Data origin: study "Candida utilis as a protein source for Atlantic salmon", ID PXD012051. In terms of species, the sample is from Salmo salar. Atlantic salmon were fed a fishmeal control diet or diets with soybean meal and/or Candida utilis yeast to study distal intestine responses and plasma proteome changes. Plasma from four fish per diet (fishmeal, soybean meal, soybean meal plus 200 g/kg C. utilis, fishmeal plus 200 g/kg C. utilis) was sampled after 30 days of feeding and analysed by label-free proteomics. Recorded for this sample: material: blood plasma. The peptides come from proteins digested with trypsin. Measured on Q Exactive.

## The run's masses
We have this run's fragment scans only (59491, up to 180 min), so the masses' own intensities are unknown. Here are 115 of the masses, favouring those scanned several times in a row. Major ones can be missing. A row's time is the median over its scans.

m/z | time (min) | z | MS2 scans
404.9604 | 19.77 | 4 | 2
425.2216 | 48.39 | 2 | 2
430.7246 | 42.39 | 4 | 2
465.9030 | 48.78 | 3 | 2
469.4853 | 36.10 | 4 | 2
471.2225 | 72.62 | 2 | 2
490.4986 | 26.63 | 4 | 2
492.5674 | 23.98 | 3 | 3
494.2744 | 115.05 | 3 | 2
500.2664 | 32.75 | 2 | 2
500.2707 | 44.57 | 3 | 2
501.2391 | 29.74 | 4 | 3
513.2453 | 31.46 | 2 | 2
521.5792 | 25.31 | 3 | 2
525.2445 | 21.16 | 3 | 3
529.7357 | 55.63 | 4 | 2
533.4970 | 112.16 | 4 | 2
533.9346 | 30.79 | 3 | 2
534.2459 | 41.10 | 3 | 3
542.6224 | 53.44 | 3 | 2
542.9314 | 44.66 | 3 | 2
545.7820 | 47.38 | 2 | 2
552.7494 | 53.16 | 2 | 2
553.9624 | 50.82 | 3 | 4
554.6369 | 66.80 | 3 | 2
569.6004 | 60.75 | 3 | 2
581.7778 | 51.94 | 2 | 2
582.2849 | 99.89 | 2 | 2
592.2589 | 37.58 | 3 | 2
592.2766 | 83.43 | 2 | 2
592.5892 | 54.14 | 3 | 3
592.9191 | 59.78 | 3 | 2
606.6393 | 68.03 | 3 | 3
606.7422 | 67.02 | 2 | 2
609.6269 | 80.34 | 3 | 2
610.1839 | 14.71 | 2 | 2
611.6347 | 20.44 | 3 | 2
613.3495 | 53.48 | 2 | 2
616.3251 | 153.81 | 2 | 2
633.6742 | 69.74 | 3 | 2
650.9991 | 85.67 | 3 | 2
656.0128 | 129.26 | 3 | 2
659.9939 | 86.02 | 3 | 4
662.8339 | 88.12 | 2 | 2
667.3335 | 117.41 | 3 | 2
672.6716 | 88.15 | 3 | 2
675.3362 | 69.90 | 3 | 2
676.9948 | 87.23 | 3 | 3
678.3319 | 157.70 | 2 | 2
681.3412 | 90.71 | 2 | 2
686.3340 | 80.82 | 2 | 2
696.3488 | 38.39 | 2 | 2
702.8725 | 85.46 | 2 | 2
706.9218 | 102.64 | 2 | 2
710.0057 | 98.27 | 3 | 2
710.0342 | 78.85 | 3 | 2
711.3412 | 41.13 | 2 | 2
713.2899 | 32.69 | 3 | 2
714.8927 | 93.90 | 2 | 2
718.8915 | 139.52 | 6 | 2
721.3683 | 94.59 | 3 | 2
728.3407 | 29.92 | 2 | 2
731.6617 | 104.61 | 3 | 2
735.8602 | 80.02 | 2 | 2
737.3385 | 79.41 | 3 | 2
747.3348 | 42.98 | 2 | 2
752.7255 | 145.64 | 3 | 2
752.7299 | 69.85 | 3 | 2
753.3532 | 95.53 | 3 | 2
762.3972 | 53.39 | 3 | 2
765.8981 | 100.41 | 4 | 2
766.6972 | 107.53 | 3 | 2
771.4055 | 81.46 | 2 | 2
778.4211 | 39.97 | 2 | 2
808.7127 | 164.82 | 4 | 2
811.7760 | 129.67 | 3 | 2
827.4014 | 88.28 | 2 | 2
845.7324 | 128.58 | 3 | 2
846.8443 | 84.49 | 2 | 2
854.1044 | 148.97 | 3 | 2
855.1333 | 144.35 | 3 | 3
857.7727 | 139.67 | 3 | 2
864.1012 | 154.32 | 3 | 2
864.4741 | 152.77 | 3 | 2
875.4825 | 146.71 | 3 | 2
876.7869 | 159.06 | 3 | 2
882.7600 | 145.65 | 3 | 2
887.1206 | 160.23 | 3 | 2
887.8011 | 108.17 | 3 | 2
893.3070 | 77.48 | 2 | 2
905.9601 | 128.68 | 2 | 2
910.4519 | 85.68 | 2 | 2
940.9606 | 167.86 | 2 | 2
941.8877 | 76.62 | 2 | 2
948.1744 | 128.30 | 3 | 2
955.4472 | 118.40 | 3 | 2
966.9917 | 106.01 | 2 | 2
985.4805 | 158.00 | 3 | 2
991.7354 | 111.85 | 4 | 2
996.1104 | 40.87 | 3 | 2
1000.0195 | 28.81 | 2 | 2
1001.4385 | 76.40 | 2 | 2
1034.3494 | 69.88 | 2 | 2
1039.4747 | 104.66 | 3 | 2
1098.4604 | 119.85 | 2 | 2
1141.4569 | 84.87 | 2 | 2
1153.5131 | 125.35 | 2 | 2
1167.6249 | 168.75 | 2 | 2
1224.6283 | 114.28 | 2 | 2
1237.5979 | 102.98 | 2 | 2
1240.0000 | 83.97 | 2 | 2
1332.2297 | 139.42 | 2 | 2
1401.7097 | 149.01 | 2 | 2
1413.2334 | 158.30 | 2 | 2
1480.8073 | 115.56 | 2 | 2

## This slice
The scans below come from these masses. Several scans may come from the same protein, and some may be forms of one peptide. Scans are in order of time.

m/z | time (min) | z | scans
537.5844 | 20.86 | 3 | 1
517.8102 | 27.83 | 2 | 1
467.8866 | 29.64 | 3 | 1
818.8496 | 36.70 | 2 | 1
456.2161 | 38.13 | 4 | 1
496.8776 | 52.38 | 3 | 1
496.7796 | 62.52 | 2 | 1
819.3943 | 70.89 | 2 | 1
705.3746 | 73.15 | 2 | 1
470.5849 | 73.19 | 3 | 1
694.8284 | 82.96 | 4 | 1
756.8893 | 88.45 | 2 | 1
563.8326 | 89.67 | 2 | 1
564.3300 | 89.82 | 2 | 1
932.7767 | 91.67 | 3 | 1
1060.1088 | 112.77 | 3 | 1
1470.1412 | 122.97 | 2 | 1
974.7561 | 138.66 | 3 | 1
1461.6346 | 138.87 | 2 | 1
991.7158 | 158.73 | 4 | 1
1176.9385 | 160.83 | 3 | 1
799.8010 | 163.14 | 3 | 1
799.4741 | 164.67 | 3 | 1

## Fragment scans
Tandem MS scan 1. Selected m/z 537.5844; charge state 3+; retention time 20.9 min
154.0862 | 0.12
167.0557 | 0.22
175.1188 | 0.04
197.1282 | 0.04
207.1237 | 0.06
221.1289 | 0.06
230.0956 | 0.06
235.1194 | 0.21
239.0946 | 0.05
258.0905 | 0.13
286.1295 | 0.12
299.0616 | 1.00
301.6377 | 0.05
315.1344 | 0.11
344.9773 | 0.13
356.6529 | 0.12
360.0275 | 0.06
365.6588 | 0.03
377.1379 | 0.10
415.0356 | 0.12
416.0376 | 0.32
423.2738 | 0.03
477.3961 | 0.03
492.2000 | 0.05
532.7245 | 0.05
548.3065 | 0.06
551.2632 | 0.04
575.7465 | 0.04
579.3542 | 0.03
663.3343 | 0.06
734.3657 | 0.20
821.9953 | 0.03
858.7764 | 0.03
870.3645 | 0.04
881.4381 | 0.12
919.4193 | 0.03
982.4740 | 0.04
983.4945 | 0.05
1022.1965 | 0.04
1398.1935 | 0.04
Proposed sequence: HPC[Carbamidomethyl]PHTFADNSTVK
Estimated confidence: very strong, 99%
Other possibilities: n/a
Matched peaks:
a(2) 207.12
b(2) 235.12
b(5)++ 315.13
b(6)-H2O++ 356.65
b(6)++ 365.66
b(3)-H2O 377.14
b(4) 492.20
y(5) 548.31
y(10)-H2O++ 551.26
y(6) 663.33
y(7) 734.37
y(8) 881.44
y(9) 982.47

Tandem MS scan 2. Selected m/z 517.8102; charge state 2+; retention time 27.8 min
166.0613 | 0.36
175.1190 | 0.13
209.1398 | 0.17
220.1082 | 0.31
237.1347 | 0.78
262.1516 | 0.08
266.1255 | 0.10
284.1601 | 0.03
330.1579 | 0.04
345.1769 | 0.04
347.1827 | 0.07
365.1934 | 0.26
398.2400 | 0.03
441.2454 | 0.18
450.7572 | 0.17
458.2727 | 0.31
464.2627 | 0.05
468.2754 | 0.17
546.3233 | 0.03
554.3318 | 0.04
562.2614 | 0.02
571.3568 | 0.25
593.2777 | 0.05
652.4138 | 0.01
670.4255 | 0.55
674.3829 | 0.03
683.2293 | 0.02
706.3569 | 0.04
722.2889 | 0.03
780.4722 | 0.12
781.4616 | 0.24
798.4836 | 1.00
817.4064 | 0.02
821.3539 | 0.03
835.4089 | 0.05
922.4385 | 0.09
Proposed sequence: VHQVLPVSR
Estimated confidence: very strong, 99%
Other possibilities: n/a
Matched peaks:
y(1) 175.12
a(2) 209.14
b(2) 237.13
y(2) 262.15
internal HQ 266.13
internal PVS 284.16
b(3)-H2O 347.18
b(3) 365.19
y(4)-NH3 441.25
y(4) 458.27
b(4) 464.26
y(8)++ 468.28
y(5)-NH3 554.33
y(5) 571.36
y(6)-H2O 652.41
y(6) 670.43
y(7)-H2O 780.47
y(7)-NH3 781.46
y(7) 798.48

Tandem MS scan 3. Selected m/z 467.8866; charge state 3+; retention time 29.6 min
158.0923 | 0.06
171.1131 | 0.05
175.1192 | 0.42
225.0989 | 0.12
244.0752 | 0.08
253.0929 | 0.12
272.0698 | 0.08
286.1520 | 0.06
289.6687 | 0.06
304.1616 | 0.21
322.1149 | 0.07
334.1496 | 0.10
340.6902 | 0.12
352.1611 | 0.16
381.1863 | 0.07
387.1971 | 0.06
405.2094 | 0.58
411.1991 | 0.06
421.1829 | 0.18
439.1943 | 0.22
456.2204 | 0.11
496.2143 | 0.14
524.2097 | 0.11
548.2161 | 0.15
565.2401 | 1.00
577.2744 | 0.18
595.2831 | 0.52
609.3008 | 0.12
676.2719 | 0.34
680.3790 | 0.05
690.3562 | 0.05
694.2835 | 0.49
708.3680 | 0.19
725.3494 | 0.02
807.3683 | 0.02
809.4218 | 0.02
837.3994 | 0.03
Proposed sequence: VDHSVGLEC[Carbamidomethyl]TER
Estimated confidence: very strong, 99%
Other possibilities: n/a
Matched peaks:
y(1)-NH3 158.09
internal GL 171.11
y(1) 175.12
internal HS 225.10
internal DH 253.09
y(2)-H2O 286.15
y(2) 304.16
b(3)-H2O 334.15
b(3) 352.16
internal HSVG 381.19
y(3)-H2O 387.20
y(3) 405.21
a(4) 411.20
b(4)-H2O 421.18
b(4) 439.19
y(4)-NH3 548.22
y(4) 565.24
b(6)-H2O 577.27
b(6) 595.28
y(5)-H2O 676.27
b(7)-H2O 690.36
y(5) 694.28
b(7) 708.37
y(6) 807.37

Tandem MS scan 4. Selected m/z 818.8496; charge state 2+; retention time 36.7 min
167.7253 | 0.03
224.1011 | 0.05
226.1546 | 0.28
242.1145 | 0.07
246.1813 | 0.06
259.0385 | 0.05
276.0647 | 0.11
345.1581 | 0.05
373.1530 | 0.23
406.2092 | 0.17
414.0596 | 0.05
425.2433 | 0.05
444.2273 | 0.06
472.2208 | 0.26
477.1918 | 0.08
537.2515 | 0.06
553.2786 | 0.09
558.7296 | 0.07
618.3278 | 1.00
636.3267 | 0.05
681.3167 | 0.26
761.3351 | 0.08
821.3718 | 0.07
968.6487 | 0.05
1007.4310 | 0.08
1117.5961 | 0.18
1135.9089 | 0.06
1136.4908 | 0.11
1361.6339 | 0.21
Proposed sequence: DC[Carbamidomethyl]PKEGEHMFC[Carbamidomethyl]VK
Estimated confidence: very strong, 99%
Other possibilities: n/a
Matched peaks:
y(2) 246.18
b(2) 276.06
y(3) 406.21
b(8)++ 477.19
y(4) 553.28
y(11)++ 681.32
y(12)++ 761.34
y(6) 821.37
y(8) 1007.43
y(9) 1136.49
y(11) 1361.63

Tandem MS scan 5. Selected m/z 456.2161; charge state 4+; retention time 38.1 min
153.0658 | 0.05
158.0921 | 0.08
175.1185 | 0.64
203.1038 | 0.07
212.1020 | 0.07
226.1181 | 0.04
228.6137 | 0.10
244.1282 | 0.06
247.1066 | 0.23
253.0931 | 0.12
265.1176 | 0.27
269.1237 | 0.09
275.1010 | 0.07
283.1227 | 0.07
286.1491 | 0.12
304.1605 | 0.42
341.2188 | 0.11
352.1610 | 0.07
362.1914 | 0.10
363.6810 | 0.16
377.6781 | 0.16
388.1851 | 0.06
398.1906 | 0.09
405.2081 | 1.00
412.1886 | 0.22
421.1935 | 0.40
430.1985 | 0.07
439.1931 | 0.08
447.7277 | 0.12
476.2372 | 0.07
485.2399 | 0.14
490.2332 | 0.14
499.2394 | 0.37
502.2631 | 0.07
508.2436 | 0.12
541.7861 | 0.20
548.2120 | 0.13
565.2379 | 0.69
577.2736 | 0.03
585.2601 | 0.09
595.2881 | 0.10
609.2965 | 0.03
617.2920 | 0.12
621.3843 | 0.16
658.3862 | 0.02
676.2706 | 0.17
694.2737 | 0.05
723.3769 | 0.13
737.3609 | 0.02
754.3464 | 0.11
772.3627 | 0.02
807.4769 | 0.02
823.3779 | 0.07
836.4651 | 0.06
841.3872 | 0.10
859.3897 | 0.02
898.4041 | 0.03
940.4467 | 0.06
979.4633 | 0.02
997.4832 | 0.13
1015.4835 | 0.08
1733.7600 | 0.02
Compared with scan 3, the neutral mass is about 420.20 Da heavier. Shared peaks include that scan's y(1), y(2), y(3), y(4) and y(5). Moved by the same mass: that scan's b(3) to 772.36 (b(6) here), b(4) to 859.39 (b(7) here), b(6) to 1015.48 (b(9) here).
Proposed sequence: EYKVDHSVGLEC[Carbamidomethyl]TER
Estimated confidence: very strong, 99%
Other possibilities: n/a
Matched peaks:
y(1)-NH3 158.09
y(1) 175.12
internal SVG-H2O 226.12
internal SVG 244.13
internal DH 253.09
a(2) 265.12
b(2)-H2O 275.10
y(4)++ 283.12
y(2)-H2O 286.15
y(2) 304.16
internal VDH 352.16
b(6)-H2O++ 377.68
y(3)-NH3 388.19
y(3) 405.21
b(7)-H2O++ 421.19
b(7)++ 430.20
internal VDHS 439.19
b(9)-H2O++ 499.24
b(4)-H2O 502.26
b(9)++ 508.24
y(4)-NH3 548.21
y(4) 565.24
b(5)-H2O 617.29
y(5)-H2O 676.27
y(5) 694.27
b(6)-H2O 754.35
b(6) 772.36
b(7)-H2O 841.39
b(7) 859.39
b(8)-H2O 940.45
b(9) 1015.48

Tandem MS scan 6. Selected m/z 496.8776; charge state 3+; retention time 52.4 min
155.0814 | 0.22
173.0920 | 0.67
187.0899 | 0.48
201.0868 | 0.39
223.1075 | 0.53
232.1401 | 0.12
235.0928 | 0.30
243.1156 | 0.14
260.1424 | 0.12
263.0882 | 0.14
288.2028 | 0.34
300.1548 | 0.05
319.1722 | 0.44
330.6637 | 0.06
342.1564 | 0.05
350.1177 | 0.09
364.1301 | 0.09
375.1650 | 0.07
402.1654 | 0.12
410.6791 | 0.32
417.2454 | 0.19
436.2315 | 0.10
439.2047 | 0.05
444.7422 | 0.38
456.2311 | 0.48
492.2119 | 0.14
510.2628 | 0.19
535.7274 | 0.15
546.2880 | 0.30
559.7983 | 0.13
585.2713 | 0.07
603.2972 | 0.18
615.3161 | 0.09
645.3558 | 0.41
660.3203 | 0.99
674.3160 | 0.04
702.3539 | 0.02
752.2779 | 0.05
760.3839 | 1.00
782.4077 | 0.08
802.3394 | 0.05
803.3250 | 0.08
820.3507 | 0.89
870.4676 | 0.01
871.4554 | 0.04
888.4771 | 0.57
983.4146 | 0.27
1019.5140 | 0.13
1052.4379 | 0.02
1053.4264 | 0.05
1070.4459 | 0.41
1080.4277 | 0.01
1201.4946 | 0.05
Proposed sequence: GVMMSYC[Carbamidomethyl]GFHSGR
Estimated confidence: very strong, 99%
Other possibilities: n/a
Matched peaks:
y(2) 232.14
internal MM-CO 235.09
a(3) 260.14
internal MM 263.09
y(3) 319.17
y(6)++ 330.66
internal GFH 342.16
internal MMS 350.12
y(7)-NH3++ 402.17
y(7)++ 410.68
y(4)-NH3 439.20
y(4) 456.23
y(8)++ 492.21
y(9)++ 535.73
y(5) 603.30
y(6) 660.32
y(7)-H2O 802.34
y(7)-NH3 803.33
y(7) 820.35
y(8) 983.41
y(9)-H2O 1052.44
y(9)-NH3 1053.43
y(9) 1070.45
y(10) 1201.49

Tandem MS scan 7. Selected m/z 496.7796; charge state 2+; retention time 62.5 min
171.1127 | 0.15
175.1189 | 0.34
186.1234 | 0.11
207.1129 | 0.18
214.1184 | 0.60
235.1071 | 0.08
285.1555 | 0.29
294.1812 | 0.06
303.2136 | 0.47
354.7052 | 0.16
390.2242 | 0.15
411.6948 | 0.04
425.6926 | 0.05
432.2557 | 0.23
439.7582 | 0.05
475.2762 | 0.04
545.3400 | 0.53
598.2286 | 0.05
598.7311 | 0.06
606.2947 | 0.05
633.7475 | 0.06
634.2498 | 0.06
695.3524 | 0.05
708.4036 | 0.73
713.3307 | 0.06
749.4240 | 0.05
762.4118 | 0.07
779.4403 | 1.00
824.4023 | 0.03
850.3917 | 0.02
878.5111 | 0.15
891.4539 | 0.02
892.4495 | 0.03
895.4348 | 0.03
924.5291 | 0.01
Proposed sequence: NVSFISAVR
Estimated confidence: very strong, 99%
Other possibilities: n/a
Matched peaks:
internal AV 171.11
y(1) 175.12
a(2) 186.12
internal SF-CO 207.11
b(2) 214.12
internal SF 235.11
y(7)++ 390.22
y(4) 432.26
y(8)++ 439.76
y(5) 545.34
y(7)-NH3 762.41
y(7) 779.44
y(8) 878.51

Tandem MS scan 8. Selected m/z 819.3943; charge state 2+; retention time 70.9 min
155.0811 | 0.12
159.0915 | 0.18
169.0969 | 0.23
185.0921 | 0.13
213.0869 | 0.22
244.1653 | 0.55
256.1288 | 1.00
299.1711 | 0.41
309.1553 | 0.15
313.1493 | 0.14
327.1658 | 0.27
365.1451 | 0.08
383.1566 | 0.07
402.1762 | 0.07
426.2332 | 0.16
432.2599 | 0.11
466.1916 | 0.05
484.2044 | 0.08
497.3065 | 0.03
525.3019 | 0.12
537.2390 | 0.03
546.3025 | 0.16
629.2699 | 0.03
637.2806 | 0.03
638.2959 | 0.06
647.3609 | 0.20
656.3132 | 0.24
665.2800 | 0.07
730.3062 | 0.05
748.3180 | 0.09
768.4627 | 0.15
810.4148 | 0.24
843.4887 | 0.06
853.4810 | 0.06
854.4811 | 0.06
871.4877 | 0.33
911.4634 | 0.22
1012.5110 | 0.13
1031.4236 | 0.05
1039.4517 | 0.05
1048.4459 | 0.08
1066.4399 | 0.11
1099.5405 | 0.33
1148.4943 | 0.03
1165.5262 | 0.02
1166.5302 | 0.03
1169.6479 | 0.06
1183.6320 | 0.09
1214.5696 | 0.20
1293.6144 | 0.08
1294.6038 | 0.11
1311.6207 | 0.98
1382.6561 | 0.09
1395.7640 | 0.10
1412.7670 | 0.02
Proposed sequence: TGPAPDSTTYTNWVK
Estimated confidence: very strong, 99%
Other possibilities: n/a
Matched peaks:
internal GP 155.08
immonium W 159.09
internal PA 169.10
internal PD-CO 185.09
internal PD 213.09
b(3) 256.13
a(4) 299.17
b(4)-H2O 309.16
b(4) 327.17
internal TNW 402.18
y(3) 432.26
y(4) 546.30
y(11)++ 656.31
internal PDSTTY 665.28
y(6) 810.41
y(7) 911.46
y(8) 1012.51
y(9) 1099.54
y(10) 1214.57
y(11)-H2O 1293.61
y(11)-NH3 1294.60
y(11) 1311.62
y(12) 1382.66

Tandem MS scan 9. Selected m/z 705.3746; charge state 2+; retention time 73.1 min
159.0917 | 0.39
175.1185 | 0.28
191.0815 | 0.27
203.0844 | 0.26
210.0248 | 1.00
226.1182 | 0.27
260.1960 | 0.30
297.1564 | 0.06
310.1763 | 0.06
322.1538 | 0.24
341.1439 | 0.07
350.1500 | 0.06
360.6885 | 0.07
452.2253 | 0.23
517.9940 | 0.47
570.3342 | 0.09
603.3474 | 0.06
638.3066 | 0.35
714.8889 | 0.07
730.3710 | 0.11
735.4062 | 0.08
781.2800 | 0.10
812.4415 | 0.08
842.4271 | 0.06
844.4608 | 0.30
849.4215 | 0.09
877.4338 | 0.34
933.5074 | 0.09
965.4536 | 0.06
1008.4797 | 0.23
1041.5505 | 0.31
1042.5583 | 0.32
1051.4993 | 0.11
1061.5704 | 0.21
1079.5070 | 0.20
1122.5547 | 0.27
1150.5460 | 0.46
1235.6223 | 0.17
Proposed sequence: RSVNLC[Carbamidomethyl]FMAAIK
Estimated confidence: very strong, 99%
Other possibilities: n/a
Matched peaks:
y(2) 260.20
internal FMA 350.15
b(5) 570.33
b(6) 730.37
b(7) 877.43
b(8) 1008.48
b(9) 1079.51
a(10) 1122.55
b(10) 1150.55
y(11)-H2O 1235.62

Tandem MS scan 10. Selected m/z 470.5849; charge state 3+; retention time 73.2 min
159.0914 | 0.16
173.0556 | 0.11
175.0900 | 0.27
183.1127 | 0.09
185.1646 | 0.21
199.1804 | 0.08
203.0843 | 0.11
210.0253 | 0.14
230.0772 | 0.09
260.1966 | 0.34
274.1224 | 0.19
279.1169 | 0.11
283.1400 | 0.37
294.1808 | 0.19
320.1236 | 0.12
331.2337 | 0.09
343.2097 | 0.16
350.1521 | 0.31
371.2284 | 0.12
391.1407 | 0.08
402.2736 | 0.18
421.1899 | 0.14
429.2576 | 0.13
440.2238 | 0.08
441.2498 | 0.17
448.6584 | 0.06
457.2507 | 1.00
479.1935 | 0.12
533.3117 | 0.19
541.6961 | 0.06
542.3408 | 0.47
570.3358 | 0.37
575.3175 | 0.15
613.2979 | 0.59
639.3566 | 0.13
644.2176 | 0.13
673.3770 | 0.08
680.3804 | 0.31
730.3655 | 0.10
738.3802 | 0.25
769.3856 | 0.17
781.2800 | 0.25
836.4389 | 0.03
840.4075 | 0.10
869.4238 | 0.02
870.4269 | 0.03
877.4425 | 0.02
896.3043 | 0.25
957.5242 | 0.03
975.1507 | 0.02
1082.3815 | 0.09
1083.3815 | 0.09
The same neutral mass as scan 9, in a different charge state and at about the same time. Recurring here: that scan's b(5), b(6), b(7) and y(2).
Proposed sequence: RSVNLC[Carbamidomethyl]FMAAIK
Estimated confidence: very strong, 99%
Other possibilities: n/a
Matched peaks:
y(2) 260.20
internal MAA 274.12
y(3) 331.23
b(3) 343.21
internal FMA 350.15
y(4) 402.27
internal LC[Carbamidomethyl]F 421.19
a(4) 429.26
b(4)-NH3 440.22
b(4) 457.25
y(5) 533.31
a(5) 542.34
b(5) 570.34
y(6) 680.38
b(6) 730.37
y(7) 840.41
b(7) 877.44
Probable co-eluting peptide: GDGVGDFFK, 2+, precursor 471.22. Ions: b(2) 173.06, b(3) 230.08, y(2) 294.18, y(3) 441.25, y(5) 613.30, y(7) 769.39

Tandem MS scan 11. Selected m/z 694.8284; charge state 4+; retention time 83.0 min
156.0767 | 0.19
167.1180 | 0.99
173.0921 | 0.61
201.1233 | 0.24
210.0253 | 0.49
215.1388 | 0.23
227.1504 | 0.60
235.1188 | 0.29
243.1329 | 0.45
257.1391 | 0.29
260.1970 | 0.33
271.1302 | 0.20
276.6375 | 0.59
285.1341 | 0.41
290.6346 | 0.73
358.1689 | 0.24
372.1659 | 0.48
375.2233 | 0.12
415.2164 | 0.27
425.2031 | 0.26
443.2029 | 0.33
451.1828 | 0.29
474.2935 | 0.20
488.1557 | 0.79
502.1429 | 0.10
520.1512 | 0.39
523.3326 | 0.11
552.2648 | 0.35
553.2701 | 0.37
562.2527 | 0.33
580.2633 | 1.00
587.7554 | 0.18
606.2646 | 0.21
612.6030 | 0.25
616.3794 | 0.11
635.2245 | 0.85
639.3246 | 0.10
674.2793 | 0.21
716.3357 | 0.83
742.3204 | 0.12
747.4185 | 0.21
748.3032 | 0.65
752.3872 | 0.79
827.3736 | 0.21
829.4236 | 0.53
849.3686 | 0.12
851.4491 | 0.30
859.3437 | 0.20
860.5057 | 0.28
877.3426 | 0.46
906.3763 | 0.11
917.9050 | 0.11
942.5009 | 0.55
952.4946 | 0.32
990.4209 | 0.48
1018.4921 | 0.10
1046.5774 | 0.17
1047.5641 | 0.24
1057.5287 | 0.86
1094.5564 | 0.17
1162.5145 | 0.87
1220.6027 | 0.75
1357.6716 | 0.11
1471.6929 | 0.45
Proposed sequence: HFGTHYFGSGTLGGHYDLLYQYSR
Estimated confidence: very strong, 99%
Other possibilities: n/a
Matched peaks:
a(2) 257.14
b(2) 285.13
b(5)++ 290.63
b(6)++ 372.17
y(6)++ 415.22
b(4) 443.20
a(5) 552.26
y(4) 553.27
b(5)-H2O 562.25
b(5) 580.26
b(11)-H2O++ 587.76
y(5) 716.34
y(6) 829.42
b(17)++ 917.91
y(7) 942.50
y(8) 1057.53
y(9) 1220.60
y(10) 1357.67
y(12) 1471.69

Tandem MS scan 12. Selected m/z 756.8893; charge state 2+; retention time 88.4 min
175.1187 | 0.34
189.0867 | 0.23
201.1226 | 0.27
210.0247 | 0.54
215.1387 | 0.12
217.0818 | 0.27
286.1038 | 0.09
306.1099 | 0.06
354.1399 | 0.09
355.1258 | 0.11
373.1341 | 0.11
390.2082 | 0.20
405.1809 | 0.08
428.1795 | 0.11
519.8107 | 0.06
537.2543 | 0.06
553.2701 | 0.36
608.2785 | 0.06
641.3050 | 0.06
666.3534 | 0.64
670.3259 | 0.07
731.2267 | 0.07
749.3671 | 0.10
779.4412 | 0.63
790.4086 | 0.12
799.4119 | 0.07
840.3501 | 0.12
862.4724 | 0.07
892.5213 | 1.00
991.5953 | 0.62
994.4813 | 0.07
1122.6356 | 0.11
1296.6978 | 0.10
Proposed sequence: SESSMVIIIYSQR
Estimated confidence: very strong, 99%
Other possibilities: n/a
Matched peaks:
y(1) 175.12
a(2) 189.09
b(2) 217.08
b(3)-H2O 286.10
internal SSM 306.11
b(4)-H2O 373.13
y(3) 390.21
internal SSMV 405.18
y(4) 553.27
y(5) 666.35
y(6) 779.44
y(7) 892.52
y(8) 991.60
y(9) 1122.64
y(11) 1296.70

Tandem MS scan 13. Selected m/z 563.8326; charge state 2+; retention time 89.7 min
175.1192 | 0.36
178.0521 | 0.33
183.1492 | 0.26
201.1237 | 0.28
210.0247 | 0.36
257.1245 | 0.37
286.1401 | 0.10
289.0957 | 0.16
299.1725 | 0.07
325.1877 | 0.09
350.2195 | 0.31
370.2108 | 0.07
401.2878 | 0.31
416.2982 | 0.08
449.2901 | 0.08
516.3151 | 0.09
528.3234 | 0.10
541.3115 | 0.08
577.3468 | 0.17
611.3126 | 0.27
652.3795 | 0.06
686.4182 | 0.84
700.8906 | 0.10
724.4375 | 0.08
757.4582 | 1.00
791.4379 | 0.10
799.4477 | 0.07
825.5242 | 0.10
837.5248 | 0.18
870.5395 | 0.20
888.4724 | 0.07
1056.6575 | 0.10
Proposed sequence: AANLAGLDILR
Estimated confidence: very strong, 99%
Other possibilities: n/a
Matched peaks:
y(1) 175.12
b(3) 257.12
internal GLD 286.14
internal ANL 299.17
b(4) 370.21
y(3) 401.29
y(4) 516.32
y(6) 686.42
y(7) 757.46
y(8) 870.54

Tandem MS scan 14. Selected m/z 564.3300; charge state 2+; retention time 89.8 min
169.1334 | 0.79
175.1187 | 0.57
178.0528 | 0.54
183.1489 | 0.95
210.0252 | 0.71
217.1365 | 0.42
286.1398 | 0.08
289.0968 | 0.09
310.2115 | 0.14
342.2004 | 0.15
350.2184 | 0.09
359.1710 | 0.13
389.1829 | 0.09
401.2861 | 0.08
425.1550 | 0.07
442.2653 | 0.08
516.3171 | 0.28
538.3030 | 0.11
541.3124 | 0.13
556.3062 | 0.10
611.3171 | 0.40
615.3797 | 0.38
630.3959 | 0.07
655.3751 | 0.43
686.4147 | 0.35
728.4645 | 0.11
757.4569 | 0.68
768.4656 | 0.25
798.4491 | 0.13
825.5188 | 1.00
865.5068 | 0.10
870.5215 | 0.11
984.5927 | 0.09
Proposed sequence: AANLAGLDILR via the M+1 peak
Estimated confidence: strong, 85%
Other possibilities: AAN[Deamidated]LAGLDILR (very weak, 5%)
Either deamidation, or the instrument picked a heavier isotope.
Matched peaks for the leading candidate:
y(1) 175.12
internal GLD 286.14
internal LDI 342.20
y(3) 401.29
y(4) 516.32
y(6) 686.41
y(7) 757.46
y(9) 984.59

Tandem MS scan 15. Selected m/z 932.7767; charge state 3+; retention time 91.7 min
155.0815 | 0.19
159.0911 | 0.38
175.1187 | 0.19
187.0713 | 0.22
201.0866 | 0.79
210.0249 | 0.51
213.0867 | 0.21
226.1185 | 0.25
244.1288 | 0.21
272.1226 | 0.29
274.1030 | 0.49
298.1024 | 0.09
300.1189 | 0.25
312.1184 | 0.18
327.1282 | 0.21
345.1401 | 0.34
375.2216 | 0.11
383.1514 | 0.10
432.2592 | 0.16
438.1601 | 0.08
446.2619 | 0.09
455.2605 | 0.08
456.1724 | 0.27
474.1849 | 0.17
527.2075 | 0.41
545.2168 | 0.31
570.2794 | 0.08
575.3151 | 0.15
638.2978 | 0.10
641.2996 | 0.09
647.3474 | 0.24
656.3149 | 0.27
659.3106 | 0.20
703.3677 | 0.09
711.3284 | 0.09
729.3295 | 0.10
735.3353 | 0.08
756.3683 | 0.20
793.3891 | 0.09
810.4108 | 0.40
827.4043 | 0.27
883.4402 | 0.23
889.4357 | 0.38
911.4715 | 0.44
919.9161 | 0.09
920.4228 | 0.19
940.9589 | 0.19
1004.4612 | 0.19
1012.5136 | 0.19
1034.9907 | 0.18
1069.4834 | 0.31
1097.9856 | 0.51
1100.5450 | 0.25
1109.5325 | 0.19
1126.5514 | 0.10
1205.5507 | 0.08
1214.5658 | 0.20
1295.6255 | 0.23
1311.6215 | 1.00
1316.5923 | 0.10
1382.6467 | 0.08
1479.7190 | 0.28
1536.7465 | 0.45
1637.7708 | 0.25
Proposed sequence: SGEAEALAWDKTGPAPDSTTYTNWVK via the M+1 peak
Estimated confidence: very strong, 99%
Other possibilities: n/a
Matched peaks:
internal GP 155.08
immonium W 159.09
internal GE 187.07
internal EA 201.09
internal PD 213.09
internal GPA 226.12
internal DK 244.13
internal AEA 272.12
b(3) 274.10
internal PDS 300.12
b(4)-H2O 327.13
b(4) 345.14
y(3) 432.26
b(5)-H2O 456.17
b(5) 474.18
b(6)-H2O 527.21
b(6) 545.22
y(5) 647.35
y(11)++ 656.31
b(8)-H2O 711.33
b(8) 729.33
y(6)-NH3 793.39
y(6) 810.41
y(16)++ 883.44
y(7) 911.47
y(17)++ 940.96
y(8) 1012.51
y(10) 1214.57
y(11) 1311.62
b(13) 1316.59
y(12) 1382.65
y(13) 1479.72
y(14) 1536.75
y(15) 1637.77

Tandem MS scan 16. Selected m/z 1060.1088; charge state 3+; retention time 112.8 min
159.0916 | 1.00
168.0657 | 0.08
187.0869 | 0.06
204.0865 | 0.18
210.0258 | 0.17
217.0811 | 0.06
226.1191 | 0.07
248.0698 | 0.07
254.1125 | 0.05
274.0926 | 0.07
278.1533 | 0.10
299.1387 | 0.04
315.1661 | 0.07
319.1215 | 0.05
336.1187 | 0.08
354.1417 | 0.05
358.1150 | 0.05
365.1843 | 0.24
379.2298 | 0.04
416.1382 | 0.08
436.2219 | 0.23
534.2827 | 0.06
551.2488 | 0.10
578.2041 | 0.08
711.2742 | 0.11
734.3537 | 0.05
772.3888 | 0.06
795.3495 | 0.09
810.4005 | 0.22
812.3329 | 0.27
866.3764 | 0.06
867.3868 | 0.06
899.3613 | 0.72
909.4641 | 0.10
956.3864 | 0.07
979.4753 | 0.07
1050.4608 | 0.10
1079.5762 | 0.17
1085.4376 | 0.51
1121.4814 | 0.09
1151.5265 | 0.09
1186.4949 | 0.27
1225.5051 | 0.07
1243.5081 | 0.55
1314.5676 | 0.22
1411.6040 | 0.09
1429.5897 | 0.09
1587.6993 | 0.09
Proposed sequence: AKDYTSEAIDGYWSC[Carbamidomethyl]WGTWSTC[Carbamidomethyl]DASMK via the M+2 peak
Estimated confidence: very strong, 99%
Other possibilities: n/a
Matched peaks:
immonium W 159.09
internal SE 217.08
internal SC[Carbamidomethyl] 248.07
y(2) 278.15
b(3) 315.17
internal DGY 336.12
y(3) 365.18
y(4) 436.22
y(5) 551.25
y(6) 711.27
b(7) 795.35
y(7) 812.33
b(8) 866.38
b(8) isotope 867.39
y(8) 899.36
b(9) 979.48
y(9) 1085.44
b(11) 1151.53
y(10) 1186.49
y(11)-H2O 1225.51
y(11) 1243.51
b(12) 1314.57
y(12) 1429.59
b(14) 1587.70

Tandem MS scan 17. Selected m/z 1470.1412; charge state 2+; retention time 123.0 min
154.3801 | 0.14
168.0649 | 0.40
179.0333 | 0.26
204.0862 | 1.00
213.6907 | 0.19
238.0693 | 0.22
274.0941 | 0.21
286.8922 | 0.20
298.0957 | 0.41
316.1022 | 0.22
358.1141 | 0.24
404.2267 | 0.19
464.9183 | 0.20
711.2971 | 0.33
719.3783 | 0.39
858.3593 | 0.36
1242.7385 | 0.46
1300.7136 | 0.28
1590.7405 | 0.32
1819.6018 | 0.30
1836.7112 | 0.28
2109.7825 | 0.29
Proposed sequence: C[Carbamidomethyl]HGDQLFFMNVGPC[Carbamidomethyl]DEDVVSLDWAK
Estimated confidence: strong, 90%
Other possibilities: n/a
Matched peaks:
b(2) 298.10
y(3) 404.23
b(6) 711.30
y(6) 719.38
b(7) 858.36
y(14) 1590.74

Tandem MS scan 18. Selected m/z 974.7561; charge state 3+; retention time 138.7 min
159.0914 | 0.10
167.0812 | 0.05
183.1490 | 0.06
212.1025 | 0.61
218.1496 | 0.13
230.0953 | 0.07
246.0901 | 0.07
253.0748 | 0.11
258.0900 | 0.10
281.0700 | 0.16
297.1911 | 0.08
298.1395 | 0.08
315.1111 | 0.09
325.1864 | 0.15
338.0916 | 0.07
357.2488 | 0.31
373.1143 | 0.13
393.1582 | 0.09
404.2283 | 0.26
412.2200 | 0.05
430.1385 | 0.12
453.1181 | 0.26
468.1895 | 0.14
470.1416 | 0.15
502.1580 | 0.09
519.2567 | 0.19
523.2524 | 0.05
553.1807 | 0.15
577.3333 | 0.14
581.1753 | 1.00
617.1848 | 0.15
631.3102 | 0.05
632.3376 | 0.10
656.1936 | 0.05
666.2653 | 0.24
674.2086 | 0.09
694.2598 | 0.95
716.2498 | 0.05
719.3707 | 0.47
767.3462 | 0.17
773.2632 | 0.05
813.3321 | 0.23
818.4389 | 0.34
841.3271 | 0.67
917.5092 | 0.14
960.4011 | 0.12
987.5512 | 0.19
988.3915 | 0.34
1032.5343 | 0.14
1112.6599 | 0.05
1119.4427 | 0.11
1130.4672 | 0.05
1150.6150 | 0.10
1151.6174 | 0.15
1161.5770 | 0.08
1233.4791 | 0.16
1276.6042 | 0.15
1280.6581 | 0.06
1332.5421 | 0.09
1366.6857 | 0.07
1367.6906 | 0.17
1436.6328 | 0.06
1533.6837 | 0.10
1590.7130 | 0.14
Relative to scan 17, this peptide measures about 17.02 Da lighter. The peaks in common include that scan's y(3), y(6) and y(14). Shifted by that mass: that scan's b(2) to 281.07, b(6) to 694.26, b(7) to 841.33.
Proposed sequence: C[Pyro-carbamidomethyl]HGDQLFFMNVGPC[Carbamidomethyl]DEDVVSLDWAK
Estimated confidence: moderate, 75%
Other possibilities: n/a
Matched peaks:
immonium W 159.09
y(2) 218.15
internal PC[Carbamidomethyl]-CO 230.10
internal MN 246.09
a(2) 253.07
internal PC[Carbamidomethyl] 258.09
b(2) 281.07
internal GPC[Carbamidomethyl] 315.11
b(3) 338.09
internal PC[Carbamidomethyl]D 373.11
internal FMN 393.16
y(3) 404.23
internal GPC[Carbamidomethyl]D 430.14
b(4) 453.12
internal PC[Carbamidomethyl]DE 502.16
y(4) 519.26
a(5) 553.18
b(5) 581.18
internal PC[Carbamidomethyl]DED 617.18
y(5) 632.34
a(6) 666.27
b(6) 694.26
internal PC[Carbamidomethyl]DEDV 716.25
y(6) 719.37
y(13)++ 767.35
a(7) 813.33
y(7) 818.44
b(7) 841.33
y(8) 917.51
a(8) 960.40
b(8) 988.39
y(9) 1032.53
b(9) 1119.44
y(10) 1161.58
b(10) 1233.48
y(11) 1276.60
b(11) 1332.54
y(12) 1436.63
y(13) 1533.68
y(14) 1590.71

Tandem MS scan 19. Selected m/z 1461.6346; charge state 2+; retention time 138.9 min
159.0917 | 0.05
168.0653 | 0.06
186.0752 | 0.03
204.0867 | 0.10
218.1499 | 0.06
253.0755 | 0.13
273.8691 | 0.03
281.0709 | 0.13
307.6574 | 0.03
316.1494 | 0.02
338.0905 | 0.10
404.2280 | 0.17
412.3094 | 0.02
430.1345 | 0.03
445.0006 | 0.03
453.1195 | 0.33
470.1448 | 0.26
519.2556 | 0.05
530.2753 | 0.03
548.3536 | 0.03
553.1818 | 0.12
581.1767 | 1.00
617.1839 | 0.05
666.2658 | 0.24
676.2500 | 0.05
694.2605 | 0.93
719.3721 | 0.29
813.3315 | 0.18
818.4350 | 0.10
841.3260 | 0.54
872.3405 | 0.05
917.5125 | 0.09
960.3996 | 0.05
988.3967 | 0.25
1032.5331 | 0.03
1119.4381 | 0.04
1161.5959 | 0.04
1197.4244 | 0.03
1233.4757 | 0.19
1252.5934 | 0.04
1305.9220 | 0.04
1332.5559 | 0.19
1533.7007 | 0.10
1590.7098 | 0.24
Compared with scan 17, this peptide measures about 17.01 Da lighter. Shared peaks include that scan's y(3), y(6) and y(14).
Proposed sequence: C[Pyro-carbamidomethyl]HGDQLFFMNVGPC[Carbamidomethyl]DEDVVSLDWAK
Estimated confidence: moderate, 75%
Other possibilities: n/a
Matched peaks:
immonium W 159.09
y(2) 218.15
a(2) 253.08
b(2) 281.07
internal SLD 316.15
b(3) 338.09
y(3) 404.23
b(4) 453.12
y(4) 519.26
a(5) 553.18
b(5) 581.18
internal PC[Carbamidomethyl]DED 617.18
a(6) 666.27
b(6)-H2O 676.25
b(6) 694.26
y(6) 719.37
a(7) 813.33
y(7) 818.44
b(7) 841.33
b(15)-H2O++ 872.34
y(8) 917.51
a(8) 960.40
b(8) 988.40
y(9) 1032.53
b(9) 1119.44
b(10) 1233.48
b(11) 1332.56
y(13) 1533.70
y(14) 1590.71

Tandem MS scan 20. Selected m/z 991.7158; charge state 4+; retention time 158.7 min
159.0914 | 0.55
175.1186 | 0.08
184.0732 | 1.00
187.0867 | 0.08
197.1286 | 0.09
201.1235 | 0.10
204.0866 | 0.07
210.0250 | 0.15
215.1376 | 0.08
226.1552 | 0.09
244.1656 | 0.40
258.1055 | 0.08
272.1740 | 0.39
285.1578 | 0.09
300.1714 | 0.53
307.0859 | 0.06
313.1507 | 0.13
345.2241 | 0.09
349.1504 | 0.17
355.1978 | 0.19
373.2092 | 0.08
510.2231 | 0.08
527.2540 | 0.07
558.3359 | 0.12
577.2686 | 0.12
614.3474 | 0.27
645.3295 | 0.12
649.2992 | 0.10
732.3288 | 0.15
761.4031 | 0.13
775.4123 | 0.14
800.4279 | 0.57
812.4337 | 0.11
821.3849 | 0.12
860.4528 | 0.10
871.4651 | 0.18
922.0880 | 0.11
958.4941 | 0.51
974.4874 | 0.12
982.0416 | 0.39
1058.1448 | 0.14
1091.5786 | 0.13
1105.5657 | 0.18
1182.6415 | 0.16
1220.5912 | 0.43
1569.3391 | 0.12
Proposed sequence: IWLGGYALTDPSQASNFLWTDGSNM[Oxidation]DFSAWIQEPK via the M+2 peak
Estimated confidence: moderate, 65%
Other possibilities: IWLGGYALTDPSQASNFLW[Oxidation]TDGSNMDFSAWIQEPK via the M+2 peak (very weak, 10%); IWLGGYALTDPSQASN[Deamidated]FLWTDGSNM[Oxidation]DFSAWIQEPK via the M+1 peak (very weak, 5%)
Matched peaks for the leading candidate:
immonium W 159.09
internal LT-H2O 197.13
internal LT 215.14
y(2)-H2O 226.16
y(2) 244.17
internal QE 258.11
a(2) 272.17
b(2) 300.17
internal PSQ 313.15
internal SNF 349.15
y(3)-H2O 355.20
y(3) 373.21
y(5) 614.35
y(12)-H2O++ 732.33
b(7) 761.40
y(6) 800.43
y(7) 871.47
y(8) 958.49
y(9) 1105.57
y(10) 1220.59

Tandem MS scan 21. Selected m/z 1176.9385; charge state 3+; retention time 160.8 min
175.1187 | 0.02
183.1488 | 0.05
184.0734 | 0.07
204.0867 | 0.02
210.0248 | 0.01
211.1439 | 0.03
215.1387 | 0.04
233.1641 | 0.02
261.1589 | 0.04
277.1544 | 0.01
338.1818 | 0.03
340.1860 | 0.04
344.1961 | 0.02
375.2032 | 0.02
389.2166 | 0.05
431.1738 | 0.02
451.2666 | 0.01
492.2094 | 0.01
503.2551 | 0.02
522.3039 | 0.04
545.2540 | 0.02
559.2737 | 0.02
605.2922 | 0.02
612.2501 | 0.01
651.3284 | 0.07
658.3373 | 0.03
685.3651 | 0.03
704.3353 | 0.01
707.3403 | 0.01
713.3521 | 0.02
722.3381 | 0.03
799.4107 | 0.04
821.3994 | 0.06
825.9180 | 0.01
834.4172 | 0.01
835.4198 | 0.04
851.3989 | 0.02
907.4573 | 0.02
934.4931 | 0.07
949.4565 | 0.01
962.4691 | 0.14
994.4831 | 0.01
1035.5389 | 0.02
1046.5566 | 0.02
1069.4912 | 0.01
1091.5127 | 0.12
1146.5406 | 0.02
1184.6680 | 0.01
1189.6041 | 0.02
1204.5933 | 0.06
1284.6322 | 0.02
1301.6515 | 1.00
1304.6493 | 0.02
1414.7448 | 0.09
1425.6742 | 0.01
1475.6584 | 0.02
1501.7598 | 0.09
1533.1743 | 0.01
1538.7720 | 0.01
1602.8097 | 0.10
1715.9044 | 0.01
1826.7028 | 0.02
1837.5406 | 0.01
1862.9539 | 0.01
Proposed sequence: VKDSDLYLTENFLQFLTSLPLEYNYALYR
Estimated confidence: very strong, 99%
Other possibilities: n/a
Matched peaks:
y(1) 175.12
b(2)-NH3 211.14
internal LT 215.14
internal FL-CO 233.16
internal FL 261.16
internal LY 277.15
y(2) 338.18
internal PLE 340.19
internal NFL 375.20
internal FLQ 389.22
internal DSDL 431.17
y(3) 451.27
internal TENF 492.21
y(4) 522.30
b(5) 545.25
y(10)++ 651.33
b(6) 658.34
y(5) 685.37
b(12)-H2O++ 704.34
b(12)++ 713.35
y(6) 799.41
b(7) 821.40
b(15)++ 907.46
b(8) 934.49
y(7) 962.47
b(9) 1035.54
y(8) 1091.51
y(9) 1204.59
y(10)-NH3 1284.63
y(10) 1301.65
y(11) 1414.74
b(12) 1425.67
y(12) 1501.76
b(13) 1538.77
y(13) 1602.81
y(14) 1715.90
y(15) 1862.95

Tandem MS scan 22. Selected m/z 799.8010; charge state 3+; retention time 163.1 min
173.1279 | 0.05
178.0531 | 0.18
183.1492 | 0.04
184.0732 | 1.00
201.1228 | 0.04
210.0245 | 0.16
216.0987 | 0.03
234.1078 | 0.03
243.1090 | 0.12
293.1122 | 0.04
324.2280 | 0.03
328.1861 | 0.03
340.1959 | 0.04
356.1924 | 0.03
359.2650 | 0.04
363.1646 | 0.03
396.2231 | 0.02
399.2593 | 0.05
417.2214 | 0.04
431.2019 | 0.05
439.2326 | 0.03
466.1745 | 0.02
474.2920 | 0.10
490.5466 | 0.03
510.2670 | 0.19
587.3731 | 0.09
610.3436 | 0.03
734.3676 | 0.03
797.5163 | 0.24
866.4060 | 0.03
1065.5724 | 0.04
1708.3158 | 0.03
Proposed sequence: SLIDNLVVVEYELLPIIN[Deamidated]LVK
Estimated confidence: strong, 85%
Other possibilities: n/a
Matched peaks:
a(2) 173.13
b(2) 201.12
internal LLP 324.23
internal VVE 328.19
y(3) 359.27
y(7)++ 399.26
y(4) 474.29
y(5) 587.37
y(7) 797.52
b(10)-NH3 1065.57

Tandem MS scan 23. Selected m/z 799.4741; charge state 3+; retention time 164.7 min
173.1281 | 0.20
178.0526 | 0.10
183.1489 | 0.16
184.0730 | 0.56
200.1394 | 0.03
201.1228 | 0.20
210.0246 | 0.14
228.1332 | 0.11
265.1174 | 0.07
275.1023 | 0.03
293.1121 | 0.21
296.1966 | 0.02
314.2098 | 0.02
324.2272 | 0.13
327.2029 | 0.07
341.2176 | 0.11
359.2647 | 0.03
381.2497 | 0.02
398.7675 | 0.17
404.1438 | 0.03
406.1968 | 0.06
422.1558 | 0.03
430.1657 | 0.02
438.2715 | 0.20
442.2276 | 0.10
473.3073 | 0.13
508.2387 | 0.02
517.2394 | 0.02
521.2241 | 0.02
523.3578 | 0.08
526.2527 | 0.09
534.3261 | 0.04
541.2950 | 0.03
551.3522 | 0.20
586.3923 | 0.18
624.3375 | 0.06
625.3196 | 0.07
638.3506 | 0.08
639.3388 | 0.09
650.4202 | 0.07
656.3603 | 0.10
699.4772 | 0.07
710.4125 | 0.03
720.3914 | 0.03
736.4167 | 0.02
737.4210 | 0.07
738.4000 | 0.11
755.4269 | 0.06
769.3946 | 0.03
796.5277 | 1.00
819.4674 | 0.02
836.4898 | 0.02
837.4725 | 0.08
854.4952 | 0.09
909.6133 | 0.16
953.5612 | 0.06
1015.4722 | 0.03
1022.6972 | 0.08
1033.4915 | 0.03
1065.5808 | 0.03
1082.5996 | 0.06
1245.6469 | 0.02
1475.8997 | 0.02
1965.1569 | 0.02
Against scan 22, this peptide measures about 0.98 Da lighter. The peaks in common include scan 22's b(2) and y(3). Moved by the same mass, divided by the ion's charge: that scan's y(4) to 473.31, y(5) to 586.39, y(7) to 796.53, y(7)++ to 398.77.
Proposed sequence: SLIDNLVVVEYELLPIINLVK
Estimated confidence: very strong, 99%
Other possibilities: n/a
Matched peaks:
a(2) 173.13
internal NL-CO 200.14
b(2) 201.12
internal NL 228.13
internal EY-CO 265.12
internal EY-H2O 275.10
internal EY 293.11
b(3)-H2O 296.20
b(3) 314.21
internal LLP 324.23
internal NLV 327.20
internal IIN 341.22
y(3) 359.26
y(7)++ 398.77
internal EYE-H2O 404.14
internal YEL 406.20
internal EYE 422.16
internal PIIN 438.27
internal DNLV 442.23
y(4) 473.31
internal VEYE 521.22
b(5)-NH3 526.25
internal PIINL 551.35
y(5) 586.39
b(6)-H2O 638.35
b(6)-NH3 639.34
internal PIINLV 650.42
b(6) 656.36
y(6) 699.48
b(7)-H2O 737.42
b(7)-NH3 738.40
b(7) 755.43
y(7) 796.53
b(8)-H2O 836.49
b(8)-NH3 837.47
b(8) 854.50
y(8) 909.61
b(9) 953.56
y(9) 1022.70
b(10)-NH3 1065.58
b(10) 1082.60

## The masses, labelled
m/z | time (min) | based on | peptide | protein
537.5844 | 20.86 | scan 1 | HPC[Carbamidomethyl]PHTFADNSTVK | Lectin (A0A1S3QVR5)
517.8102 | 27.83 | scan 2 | VHQVLPVSR | CO6
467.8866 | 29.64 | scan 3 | VDHSVGLEC[Carbamidomethyl]TER | CO6
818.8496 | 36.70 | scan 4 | DC[Carbamidomethyl]PKEGEHMFC[Carbamidomethyl]VK | CO6
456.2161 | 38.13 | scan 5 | EYKVDHSVGLEC[Carbamidomethyl]TER | CO6
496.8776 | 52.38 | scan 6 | GVMMSYC[Carbamidomethyl]GFHSGR | CO6
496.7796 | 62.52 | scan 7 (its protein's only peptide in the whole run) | NVSFISAVR | Succinate dehydrogenase [ubiquinone] iron-sulfur subunit, mitochondrial (A0A1S3P435) (rests on one peptide)
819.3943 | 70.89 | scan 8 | TGPAPDSTTYTNWVK | CO6
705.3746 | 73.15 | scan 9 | RSVNLC[Carbamidomethyl]FMAAIK | CO6
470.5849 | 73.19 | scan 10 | RSVNLC[Carbamidomethyl]FMAAIK | CO6
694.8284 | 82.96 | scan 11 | HFGTHYFGSGTLGGHYDLLYQYSR | CO6
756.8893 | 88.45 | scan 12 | SESSMVIIIYSQR | CO6
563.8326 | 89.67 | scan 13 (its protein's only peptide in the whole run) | AANLAGLDILR | hspa13 (rests on one peptide)
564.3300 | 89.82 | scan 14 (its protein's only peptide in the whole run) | AANLAGLDILR via the M+1 peak | hspa13 (rests on one peptide)
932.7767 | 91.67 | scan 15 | SGEAEALAWDKTGPAPDSTTYTNWVK via the M+1 peak | CO6
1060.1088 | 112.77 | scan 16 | AKDYTSEAIDGYWSC[Carbamidomethyl]WGTWSTC[Carbamidomethyl]DASMK via the M+2 peak | CO6
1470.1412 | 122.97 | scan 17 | C[Carbamidomethyl]HGDQLFFMNVGPC[Carbamidomethyl]DEDVVSLDWAK | CO6
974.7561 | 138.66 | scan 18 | C[Pyro-carbamidomethyl]HGDQLFFMNVGPC[Carbamidomethyl]DEDVVSLDWAK (uncertain) | CO6, if the peptide is right
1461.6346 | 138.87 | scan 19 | C[Pyro-carbamidomethyl]HGDQLFFMNVGPC[Carbamidomethyl]DEDVVSLDWAK (uncertain) | CO6, if the peptide is right
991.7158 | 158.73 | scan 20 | IWLGGYALTDPSQASNFLWTDGSNM[Oxidation]DFSAWIQEPK via the M+2 peak (uncertain) | Lectin (A0A1S3QVR5), if the peptide is right
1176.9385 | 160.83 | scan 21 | VKDSDLYLTENFLQFLTSLPLEYNYALYR | CO6
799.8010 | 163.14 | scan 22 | SLIDNLVVVEYELLPIIN[Deamidated]LVK | CO6
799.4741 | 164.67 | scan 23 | SLIDNLVVVEYELLPIINLVK | CO6

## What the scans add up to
- Scans 2, 3, 4, 5, 6, 8, 9, 10, 11, 12, 15, 16, 17, 21, 22 and 23: 14 peptides of Complement component C6 (CO6, C0H9G0). These scans cover residues 320-328, 331-359, 364-387, 406-418, 453-499, 560-586, 725-739, 815-852, 891-903 and 911-922 of its 940 residues. Scans 18 and 19 may belong here too.